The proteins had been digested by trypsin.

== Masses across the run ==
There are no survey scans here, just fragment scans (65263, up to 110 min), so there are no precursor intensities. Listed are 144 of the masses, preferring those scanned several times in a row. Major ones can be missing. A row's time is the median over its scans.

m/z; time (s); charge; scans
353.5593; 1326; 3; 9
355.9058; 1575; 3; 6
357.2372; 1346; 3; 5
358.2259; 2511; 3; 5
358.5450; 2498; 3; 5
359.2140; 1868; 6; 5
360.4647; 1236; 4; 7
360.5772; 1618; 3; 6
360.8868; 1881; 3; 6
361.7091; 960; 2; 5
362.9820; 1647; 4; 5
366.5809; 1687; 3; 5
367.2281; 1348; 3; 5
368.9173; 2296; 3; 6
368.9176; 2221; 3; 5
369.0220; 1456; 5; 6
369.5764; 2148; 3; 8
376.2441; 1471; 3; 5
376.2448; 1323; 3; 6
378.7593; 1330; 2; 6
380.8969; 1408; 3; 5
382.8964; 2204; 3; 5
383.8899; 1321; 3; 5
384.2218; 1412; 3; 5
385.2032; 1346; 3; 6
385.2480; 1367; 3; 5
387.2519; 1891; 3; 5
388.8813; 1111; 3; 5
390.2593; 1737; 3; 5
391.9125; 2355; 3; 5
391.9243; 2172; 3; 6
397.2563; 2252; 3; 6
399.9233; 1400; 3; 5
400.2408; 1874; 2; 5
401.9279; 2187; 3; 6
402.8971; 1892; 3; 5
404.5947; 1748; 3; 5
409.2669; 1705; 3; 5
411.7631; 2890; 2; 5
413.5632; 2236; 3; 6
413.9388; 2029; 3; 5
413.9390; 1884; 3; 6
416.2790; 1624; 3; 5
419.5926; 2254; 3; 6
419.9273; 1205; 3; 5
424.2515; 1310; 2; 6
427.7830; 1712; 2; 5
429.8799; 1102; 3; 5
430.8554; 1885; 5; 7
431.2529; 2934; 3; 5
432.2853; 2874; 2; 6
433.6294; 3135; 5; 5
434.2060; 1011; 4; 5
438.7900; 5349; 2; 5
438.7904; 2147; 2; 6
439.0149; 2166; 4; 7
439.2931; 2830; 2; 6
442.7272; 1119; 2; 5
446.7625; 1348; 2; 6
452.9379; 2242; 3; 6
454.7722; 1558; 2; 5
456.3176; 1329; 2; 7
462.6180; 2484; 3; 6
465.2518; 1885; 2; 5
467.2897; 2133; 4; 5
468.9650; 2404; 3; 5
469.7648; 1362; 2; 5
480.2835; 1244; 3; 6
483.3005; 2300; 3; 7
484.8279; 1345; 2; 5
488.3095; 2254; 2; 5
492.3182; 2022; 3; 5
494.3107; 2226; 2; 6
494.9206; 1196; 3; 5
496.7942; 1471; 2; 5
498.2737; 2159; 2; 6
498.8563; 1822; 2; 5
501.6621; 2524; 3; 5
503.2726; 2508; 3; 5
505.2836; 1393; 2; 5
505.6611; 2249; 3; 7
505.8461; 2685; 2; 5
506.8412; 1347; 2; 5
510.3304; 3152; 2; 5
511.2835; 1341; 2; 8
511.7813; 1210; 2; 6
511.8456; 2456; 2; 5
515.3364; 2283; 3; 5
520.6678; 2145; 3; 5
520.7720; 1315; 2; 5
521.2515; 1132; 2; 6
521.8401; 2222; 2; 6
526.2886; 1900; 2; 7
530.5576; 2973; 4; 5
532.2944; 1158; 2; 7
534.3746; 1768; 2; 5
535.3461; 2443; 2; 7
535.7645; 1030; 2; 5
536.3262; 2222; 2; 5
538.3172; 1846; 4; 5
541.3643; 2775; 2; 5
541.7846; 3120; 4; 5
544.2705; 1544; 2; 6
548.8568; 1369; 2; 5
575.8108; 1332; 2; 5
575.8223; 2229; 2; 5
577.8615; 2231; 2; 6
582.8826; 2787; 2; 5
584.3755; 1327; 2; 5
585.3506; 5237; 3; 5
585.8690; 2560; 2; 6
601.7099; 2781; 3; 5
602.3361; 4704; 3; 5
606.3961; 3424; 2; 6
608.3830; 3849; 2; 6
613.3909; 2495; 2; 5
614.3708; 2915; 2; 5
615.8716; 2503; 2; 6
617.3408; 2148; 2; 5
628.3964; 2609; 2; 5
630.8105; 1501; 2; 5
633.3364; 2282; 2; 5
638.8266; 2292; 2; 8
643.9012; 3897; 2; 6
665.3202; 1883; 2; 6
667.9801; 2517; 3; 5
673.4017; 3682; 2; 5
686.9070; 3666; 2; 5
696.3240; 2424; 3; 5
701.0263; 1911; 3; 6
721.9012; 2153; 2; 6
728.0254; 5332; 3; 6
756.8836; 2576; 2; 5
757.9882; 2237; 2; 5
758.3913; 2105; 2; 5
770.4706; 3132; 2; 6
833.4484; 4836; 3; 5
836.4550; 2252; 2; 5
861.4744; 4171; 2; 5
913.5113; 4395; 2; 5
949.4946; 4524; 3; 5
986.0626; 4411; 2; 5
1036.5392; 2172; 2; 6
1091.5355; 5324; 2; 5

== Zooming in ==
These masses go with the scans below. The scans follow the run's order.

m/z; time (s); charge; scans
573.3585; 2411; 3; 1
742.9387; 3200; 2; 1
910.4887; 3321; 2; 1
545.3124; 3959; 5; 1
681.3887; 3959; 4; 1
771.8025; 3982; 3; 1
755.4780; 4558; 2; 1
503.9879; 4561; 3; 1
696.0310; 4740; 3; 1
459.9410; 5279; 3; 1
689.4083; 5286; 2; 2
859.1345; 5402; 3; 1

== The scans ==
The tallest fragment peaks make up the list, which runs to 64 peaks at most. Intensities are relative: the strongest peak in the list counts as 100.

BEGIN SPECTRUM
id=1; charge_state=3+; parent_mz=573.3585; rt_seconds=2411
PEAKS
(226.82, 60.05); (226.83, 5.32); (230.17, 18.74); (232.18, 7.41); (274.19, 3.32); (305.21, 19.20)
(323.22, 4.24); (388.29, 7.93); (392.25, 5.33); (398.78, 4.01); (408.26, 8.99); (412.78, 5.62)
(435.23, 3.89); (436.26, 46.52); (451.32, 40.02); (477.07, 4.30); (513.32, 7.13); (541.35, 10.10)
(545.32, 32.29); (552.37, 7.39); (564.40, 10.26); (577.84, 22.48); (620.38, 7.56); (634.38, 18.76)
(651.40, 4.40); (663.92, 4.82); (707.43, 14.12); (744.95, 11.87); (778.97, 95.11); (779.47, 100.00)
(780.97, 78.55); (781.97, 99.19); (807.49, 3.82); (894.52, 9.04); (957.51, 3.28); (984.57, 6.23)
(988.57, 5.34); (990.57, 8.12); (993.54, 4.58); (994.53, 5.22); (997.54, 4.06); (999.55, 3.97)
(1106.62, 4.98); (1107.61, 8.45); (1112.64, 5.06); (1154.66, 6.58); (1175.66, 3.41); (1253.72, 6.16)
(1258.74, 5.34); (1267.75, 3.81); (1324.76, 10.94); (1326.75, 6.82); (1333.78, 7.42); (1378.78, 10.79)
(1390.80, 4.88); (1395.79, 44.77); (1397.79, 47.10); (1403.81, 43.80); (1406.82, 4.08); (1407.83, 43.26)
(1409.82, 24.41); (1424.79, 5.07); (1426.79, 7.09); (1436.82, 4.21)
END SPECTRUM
Peak assignments:
y1+	451.32
y2+	564.40
y4+	807.49
y5+	894.52
y6++	663.92
b1+	392.25
b2++	412.78
b4++	513.32
b5+	1154.66
b5++	577.84
b6+	1267.75
b6++	634.38
cleaved tag	305.21
Candidate: [+304.2071]-SK[+304.2071]SNEIK[+304.2071]
Reliability: 90%

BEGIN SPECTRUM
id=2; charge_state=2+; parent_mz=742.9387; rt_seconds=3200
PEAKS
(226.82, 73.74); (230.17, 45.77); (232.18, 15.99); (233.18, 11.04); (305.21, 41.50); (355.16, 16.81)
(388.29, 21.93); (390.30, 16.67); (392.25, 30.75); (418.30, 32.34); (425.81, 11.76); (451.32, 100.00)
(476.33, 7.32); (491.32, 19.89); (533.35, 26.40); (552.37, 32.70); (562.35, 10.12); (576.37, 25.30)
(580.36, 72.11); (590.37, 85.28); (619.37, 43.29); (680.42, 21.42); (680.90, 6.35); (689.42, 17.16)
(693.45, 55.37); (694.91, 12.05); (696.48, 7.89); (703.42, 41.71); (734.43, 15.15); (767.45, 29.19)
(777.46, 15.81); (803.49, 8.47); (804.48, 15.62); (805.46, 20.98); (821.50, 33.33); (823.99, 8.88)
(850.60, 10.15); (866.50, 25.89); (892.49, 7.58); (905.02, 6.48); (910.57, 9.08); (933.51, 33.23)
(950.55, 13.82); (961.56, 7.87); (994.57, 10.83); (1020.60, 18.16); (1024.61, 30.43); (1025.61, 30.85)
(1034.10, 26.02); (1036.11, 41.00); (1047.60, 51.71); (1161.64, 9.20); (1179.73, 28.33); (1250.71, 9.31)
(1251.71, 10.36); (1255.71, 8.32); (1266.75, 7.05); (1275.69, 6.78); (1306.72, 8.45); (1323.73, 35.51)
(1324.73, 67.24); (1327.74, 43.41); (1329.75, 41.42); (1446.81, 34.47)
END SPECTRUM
Peak assignments:
y1+	451.32
y2+	552.37
y3+	680.42
y4+	866.50
y5+	994.57
b1+	392.25
b2+	491.32
b3+	619.37
b4+	805.46
b5+	933.51
a4+	777.46
precursor-NH3++	734.43
cleaved tag	305.21
Candidate: [+304.2071]-SVQWQTK[+304.2071]
Reliability: 99%
Looks chimeric with: [+304.2071]-LK[+304.2071]TNNPEQLEK[+304.2071] [z=3] - y2+ 580.36, y3+ 693.45, y4+ 821.50, b2+ 850.60, y5+ 950.55, y6+ 1047.60, y7+ 1161.64, b5+ 1179.73, y8+ 1275.69

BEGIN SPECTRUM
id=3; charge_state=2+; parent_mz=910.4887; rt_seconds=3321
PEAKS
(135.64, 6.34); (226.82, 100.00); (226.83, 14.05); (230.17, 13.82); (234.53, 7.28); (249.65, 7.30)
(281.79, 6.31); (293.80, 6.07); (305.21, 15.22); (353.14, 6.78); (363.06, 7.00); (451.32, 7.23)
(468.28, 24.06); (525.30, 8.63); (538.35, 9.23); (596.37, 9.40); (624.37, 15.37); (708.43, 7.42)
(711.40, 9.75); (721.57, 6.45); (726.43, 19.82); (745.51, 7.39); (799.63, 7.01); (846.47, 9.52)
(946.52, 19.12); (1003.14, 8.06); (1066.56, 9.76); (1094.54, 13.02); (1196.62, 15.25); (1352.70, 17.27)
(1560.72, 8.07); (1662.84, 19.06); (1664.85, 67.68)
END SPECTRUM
Peak assignments:
y1+	451.32
y2+	538.35
y4+	726.43
y6+	946.52
y8+	1196.62
y10+	1352.70
b1+	468.28
b2+	525.30
b3+	624.37
b4+	711.40
b7+	1094.54
a3+	596.37
a7+	1066.56
cleaved tag	305.21
Candidate: [+304.2071]-YGVSYGYSTSK[+304.2071]
Reliability: 99%

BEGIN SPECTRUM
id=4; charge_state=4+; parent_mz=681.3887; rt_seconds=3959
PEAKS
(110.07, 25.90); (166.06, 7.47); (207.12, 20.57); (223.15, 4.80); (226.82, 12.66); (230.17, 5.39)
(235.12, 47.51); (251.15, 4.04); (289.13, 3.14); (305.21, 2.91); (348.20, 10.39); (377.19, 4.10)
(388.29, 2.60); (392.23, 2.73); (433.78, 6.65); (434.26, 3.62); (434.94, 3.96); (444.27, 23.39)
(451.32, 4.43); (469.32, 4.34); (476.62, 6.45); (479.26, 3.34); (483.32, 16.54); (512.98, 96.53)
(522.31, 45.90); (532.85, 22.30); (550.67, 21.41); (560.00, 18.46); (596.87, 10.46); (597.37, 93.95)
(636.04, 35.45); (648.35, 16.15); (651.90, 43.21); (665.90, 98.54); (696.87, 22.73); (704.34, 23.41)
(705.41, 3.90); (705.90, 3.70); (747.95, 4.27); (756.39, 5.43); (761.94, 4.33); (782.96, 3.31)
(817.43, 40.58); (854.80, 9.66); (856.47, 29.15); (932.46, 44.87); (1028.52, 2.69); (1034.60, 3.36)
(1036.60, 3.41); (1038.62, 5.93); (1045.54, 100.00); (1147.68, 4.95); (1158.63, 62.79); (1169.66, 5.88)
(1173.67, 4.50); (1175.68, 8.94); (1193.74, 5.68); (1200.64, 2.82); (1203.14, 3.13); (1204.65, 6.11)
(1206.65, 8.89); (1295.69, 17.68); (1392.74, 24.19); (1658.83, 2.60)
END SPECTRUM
Peak assignments:
y3+	377.19
y6+	704.34
y7+	817.43
y8+	932.46
y9+	1045.54
y10+	1158.63
y11+	1295.69
y11++	648.35
y12+	1392.74
y12++	696.87
y14+	1658.83
b1+	434.26
b2++	433.78
b3++	483.32
b4++	532.85
b5+	1193.74
b5++	597.37
b6++	665.90
b6+++	444.27
b7+++	476.62
b8++	782.96
b8+++	522.31
b9+++	560.00
b11+++	636.04
b15++	1173.67
y2-NH3+	289.13
y9-NH3+	1028.52
y13-H2O++	756.39
b13-H2O++	1036.60
internal-HP-CO	207.12
internal-HI-CO	223.15
internal-HP	235.12
internal-HI	251.15
internal-PHI	348.20
internal-HILD	479.26
H immonium	110.07
cleaved tag	305.21
Candidate: [+304.2071]-EK[+304.2071]VVEHPHILDIAQQAMR
Reliability: 99%

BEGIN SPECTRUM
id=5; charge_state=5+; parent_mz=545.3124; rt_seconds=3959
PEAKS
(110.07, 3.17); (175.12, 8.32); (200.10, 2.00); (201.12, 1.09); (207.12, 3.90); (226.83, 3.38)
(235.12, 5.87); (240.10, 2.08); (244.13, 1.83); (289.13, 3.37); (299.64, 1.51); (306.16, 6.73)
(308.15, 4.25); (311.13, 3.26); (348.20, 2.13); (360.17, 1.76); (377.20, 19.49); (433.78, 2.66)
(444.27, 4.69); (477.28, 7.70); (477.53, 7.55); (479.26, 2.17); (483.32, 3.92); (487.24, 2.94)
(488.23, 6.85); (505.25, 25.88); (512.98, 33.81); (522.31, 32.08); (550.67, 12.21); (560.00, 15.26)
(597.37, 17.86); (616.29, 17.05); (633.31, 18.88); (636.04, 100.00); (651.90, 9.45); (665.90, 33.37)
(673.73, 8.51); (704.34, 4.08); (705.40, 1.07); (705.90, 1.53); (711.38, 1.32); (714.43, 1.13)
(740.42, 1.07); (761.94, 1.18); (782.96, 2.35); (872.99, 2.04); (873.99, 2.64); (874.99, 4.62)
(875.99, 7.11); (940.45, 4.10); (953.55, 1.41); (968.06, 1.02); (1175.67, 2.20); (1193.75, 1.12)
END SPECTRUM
Same neutral mass as scan 4, at another charge and at about the same time. The peaks in common include scan 4's b6++, b6+++, b8++, b8+++, b9+++, b11+++, y3+ and y6+.
Peak assignments:
y1+	175.12
y2+	306.16
y3+	377.20
y4+	505.25
y5+	633.31
y6+	704.34
b2++	433.78
b3++	483.32
b5+	1193.75
b5++	597.37
b6++	665.90
b6+++	444.27
b7++	714.43
b8++	782.96
b8+++	522.31
b9+++	560.00
b11++	953.55
b11+++	636.04
b12+++	673.73
y2-NH3+	289.13
y3-NH3+	360.17
y4-H2O+	487.24
y4-NH3+	488.23
y5-NH3+	616.29
internal-AQ	200.10
internal-HP-CO	207.12
internal-HP	235.12
internal-PHI	348.20
internal-HILD	479.26
H immonium	110.07
Candidate: [+304.2071]-EK[+304.2071]VVEHPHILDIAQQAMR
Reliability: 99%

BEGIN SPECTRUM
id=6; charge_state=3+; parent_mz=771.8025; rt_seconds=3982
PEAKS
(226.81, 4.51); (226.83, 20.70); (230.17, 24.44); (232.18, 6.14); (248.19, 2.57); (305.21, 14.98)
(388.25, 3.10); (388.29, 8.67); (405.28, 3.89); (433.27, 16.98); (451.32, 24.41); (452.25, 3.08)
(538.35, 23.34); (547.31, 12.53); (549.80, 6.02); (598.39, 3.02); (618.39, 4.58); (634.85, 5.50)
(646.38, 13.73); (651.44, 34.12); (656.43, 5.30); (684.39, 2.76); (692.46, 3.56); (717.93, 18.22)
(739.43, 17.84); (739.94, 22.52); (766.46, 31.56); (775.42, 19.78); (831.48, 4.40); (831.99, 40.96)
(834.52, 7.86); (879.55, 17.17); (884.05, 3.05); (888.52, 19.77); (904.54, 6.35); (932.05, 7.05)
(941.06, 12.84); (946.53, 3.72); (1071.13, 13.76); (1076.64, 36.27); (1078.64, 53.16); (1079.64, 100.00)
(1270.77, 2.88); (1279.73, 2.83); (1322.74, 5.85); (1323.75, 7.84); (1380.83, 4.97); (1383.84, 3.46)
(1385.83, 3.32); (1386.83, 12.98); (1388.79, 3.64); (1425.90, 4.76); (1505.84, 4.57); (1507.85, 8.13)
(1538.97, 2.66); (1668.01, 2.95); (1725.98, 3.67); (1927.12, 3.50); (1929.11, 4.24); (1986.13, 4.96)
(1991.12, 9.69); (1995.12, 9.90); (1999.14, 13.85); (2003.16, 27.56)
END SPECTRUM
Peak assignments:
y1+	451.32
y2+	538.35
y3+	651.44
y4+	766.46
y5+	879.55
y6++	656.43
y7+	1425.90
y8+	1538.97
y9+	1668.01
y9++	834.52
y10++	884.05
y11++	941.06
b1+	433.27
b2+	547.31
b3+	646.38
b4+	775.42
b7++	717.93
b9++	831.99
b11++	932.05
a1+	405.28
a3+	618.39
cleaved tag	305.21
Candidate: [+304.2071]-QNVELNK[+304.2071]LDLSK[+304.2071]
Reliability: 99%

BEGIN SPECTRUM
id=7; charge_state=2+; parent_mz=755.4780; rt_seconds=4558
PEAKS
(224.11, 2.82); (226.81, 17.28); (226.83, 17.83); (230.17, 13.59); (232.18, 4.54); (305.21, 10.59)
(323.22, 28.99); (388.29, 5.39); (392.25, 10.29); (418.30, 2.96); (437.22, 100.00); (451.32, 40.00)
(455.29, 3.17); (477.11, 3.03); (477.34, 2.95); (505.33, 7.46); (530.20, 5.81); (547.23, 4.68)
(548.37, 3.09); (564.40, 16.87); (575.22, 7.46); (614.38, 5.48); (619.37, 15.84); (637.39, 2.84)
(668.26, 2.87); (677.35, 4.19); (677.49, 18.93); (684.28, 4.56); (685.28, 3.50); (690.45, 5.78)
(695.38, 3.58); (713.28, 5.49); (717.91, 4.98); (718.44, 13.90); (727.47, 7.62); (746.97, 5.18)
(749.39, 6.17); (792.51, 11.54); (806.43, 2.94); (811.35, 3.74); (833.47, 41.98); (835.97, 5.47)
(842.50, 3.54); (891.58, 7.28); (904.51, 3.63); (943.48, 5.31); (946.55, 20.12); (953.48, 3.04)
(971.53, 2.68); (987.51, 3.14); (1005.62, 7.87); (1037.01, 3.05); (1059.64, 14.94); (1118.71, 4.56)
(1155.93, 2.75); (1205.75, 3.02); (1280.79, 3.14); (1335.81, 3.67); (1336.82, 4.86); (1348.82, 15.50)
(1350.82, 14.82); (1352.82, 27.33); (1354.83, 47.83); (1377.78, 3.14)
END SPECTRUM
Peak assignments:
y1+	451.32
y2+	564.40
y3+	677.49
y4+	792.51
y5+	891.58
y6+	1005.62
y7+	1118.71
b1+	392.25
b2+	505.33
b3+	619.37
b4+	718.44
b5+	833.47
b6+	946.55
b7+	1059.64
a2+	477.34
precursor-NH3++	746.97
cleaved tag	305.21
Candidate: [+304.2071]-SLNVDILK[+304.2071]
Reliability: 99%

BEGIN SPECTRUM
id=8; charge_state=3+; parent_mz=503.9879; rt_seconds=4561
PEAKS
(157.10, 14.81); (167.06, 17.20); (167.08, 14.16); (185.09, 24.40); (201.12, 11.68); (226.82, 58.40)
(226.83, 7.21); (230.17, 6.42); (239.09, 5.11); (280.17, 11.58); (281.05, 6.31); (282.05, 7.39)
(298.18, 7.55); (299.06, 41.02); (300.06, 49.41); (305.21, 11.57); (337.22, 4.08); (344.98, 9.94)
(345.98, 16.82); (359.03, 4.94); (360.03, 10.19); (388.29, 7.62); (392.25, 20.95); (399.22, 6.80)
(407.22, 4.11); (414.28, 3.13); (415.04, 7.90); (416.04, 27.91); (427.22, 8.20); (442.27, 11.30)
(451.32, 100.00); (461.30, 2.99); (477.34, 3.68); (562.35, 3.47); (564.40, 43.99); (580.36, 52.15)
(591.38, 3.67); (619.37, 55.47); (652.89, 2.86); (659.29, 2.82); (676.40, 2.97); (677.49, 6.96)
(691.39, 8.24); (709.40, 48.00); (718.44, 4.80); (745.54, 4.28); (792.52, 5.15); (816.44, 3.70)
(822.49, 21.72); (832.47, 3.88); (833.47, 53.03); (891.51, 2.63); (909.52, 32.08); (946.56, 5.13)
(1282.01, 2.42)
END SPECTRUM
Same neutral mass as scan 7, in a different charge state and at about the same time. Shared peaks include that scan's b3+, b4+, b5+, b6+, y1+, y2+, y3+ and y4+.
Peak assignments:
y1+	451.32
y2+	564.40
y3+	677.49
y4+	792.52
b1+	392.25
b3+	619.37
b4+	718.44
b5+	833.47
b6+	946.56
b5-NH3+	816.44
a2+	477.34
a3+	591.38
cleaved tag	305.21
Candidate: [+304.2071]-SLNVDILK[+304.2071]
Reliability: 99%

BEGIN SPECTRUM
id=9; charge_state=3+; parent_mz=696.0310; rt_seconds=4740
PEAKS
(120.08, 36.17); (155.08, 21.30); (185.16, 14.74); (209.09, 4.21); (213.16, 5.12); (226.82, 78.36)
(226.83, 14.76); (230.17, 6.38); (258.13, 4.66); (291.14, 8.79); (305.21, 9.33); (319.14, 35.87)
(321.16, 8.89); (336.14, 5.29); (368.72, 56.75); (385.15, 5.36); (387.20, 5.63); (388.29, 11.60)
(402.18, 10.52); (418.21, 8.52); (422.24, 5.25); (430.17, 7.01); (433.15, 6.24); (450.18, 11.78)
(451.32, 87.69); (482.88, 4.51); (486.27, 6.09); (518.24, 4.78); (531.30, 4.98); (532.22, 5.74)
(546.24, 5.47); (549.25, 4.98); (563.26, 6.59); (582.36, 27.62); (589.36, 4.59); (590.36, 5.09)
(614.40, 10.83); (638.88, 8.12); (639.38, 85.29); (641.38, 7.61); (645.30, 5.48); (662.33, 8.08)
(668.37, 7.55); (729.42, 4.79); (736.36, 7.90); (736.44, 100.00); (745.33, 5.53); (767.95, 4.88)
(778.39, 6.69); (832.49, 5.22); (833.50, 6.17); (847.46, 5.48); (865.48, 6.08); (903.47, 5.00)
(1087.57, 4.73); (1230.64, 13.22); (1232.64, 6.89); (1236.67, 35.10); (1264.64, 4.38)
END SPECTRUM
Peak assignments:
y1+	451.32
y2+	582.36
y3+	639.38
y4+	736.44
y4++	368.72
y5+	865.48
b2+	213.16
b5+	531.30
b6+	662.33
b8+	903.47
y5-H2O+	847.46
b6-NH3+	645.30
a2+	185.16
internal-PG	155.08
internal-NGF	319.14
internal-GFM	336.14
internal-NGFM	450.18
F immonium	120.08
cleaved tag	305.21
Candidate: VINGFMIQGGGFEPGMK[+304.2071]
Reliability: 99%

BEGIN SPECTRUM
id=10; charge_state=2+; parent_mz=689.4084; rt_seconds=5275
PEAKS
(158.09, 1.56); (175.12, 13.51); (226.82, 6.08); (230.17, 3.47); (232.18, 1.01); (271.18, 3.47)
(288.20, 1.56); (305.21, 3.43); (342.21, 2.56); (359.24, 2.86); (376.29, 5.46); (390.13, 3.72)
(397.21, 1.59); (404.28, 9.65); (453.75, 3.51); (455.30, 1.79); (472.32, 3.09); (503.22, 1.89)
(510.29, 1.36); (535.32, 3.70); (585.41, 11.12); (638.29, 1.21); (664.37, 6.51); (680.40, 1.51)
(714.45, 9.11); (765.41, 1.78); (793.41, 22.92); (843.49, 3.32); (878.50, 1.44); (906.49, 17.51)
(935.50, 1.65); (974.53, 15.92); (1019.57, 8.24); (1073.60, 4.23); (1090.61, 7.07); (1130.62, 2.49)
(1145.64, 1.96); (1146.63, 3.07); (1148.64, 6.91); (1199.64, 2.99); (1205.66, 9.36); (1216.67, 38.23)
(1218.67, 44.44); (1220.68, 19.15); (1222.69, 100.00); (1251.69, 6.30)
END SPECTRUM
Peak assignments:
y1+	175.12
y2+	288.20
y3+	359.24
y4+	472.32
y5+	585.41
y6+	714.45
y7+	843.49
y8+	974.53
b1+	404.28
b2+	535.32
b3+	664.37
b4+	793.41
b5+	906.49
b6+	1019.57
b7+	1090.61
y1-NH3+	158.09
y2-NH3+	271.18
y3-NH3+	342.21
y4-NH3+	455.30
a1+	376.29
a4+	765.41
a5+	878.50
precursor-H2O++	680.40
internal-MEE	390.13
internal-MEEI	503.22
cleaved tag	305.21
Candidate: [+304.2071]-VMEEILALR
Reliability: 99%

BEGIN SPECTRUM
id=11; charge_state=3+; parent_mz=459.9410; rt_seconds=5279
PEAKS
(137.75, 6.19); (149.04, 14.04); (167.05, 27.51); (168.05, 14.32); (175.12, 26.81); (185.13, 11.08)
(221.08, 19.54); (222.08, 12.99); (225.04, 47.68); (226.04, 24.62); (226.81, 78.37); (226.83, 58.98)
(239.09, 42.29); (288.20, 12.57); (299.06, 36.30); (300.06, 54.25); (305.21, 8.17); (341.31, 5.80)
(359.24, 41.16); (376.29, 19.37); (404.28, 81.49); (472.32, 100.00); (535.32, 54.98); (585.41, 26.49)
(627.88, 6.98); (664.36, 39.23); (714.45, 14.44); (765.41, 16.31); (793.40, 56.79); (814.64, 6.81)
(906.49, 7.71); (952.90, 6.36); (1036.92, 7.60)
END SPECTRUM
Same neutral mass as scan 10, at another charge and at about the same time. Shared peaks include that scan's b4+, b5+, y1+, y2+, y3+, y4+, y5+ and y6+.
Peak assignments:
y1+	175.12
y2+	288.20
y3+	359.24
y4+	472.32
y5+	585.41
y6+	714.45
b1+	404.28
b2+	535.32
b3+	664.36
b4+	793.40
b5+	906.49
a1+	376.29
a4+	765.41
internal-LA	185.13
cleaved tag	305.21
Candidate: [+304.2071]-VMEEILALR
Reliability: 99%

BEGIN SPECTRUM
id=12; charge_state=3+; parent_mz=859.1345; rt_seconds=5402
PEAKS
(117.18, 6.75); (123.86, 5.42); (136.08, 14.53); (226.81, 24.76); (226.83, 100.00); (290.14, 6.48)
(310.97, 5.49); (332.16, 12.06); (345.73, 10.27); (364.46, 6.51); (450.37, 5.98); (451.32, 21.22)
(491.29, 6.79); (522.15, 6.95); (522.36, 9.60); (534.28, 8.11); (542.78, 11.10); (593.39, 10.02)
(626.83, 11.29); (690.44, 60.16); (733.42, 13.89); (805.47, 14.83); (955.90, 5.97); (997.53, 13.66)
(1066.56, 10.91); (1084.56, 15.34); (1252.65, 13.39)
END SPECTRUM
Peak assignments:
y1+	451.32
y2+	522.36
y3+	593.39
y4+	690.44
y4++	345.73
y5+	805.47
b1+	491.29
b3+	733.42
b5+	997.53
b6+	1084.56
b8+	1252.65
b6-H2O+	1066.56
internal-PAY	332.16
Y immonium	136.08
Candidate: [+304.2071]-WLETYSPAYLLEDPAAK[+304.2071]
Reliability: 99%

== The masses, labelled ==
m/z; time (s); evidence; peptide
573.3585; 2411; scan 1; [+304.2071]-SK[+304.2071]SNEIK[+304.2071]
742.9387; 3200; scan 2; [+304.2071]-SVQWQTK[+304.2071]
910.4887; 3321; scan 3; [+304.2071]-YGVSYGYSTSK[+304.2071]
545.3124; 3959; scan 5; [+304.2071]-EK[+304.2071]VVEHPHILDIAQQAMR
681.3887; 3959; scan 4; [+304.2071]-EK[+304.2071]VVEHPHILDIAQQAMR
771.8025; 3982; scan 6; [+304.2071]-QNVELNK[+304.2071]LDLSK[+304.2071]
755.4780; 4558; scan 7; [+304.2071]-SLNVDILK[+304.2071]
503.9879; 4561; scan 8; [+304.2071]-SLNVDILK[+304.2071]
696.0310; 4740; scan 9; VINGFMIQGGGFEPGMK[+304.2071]
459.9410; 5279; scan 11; [+304.2071]-VMEEILALR
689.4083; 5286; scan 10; [+304.2071]-VMEEILALR
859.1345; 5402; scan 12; [+304.2071]-WLETYSPAYLLEDPAAK[+304.2071]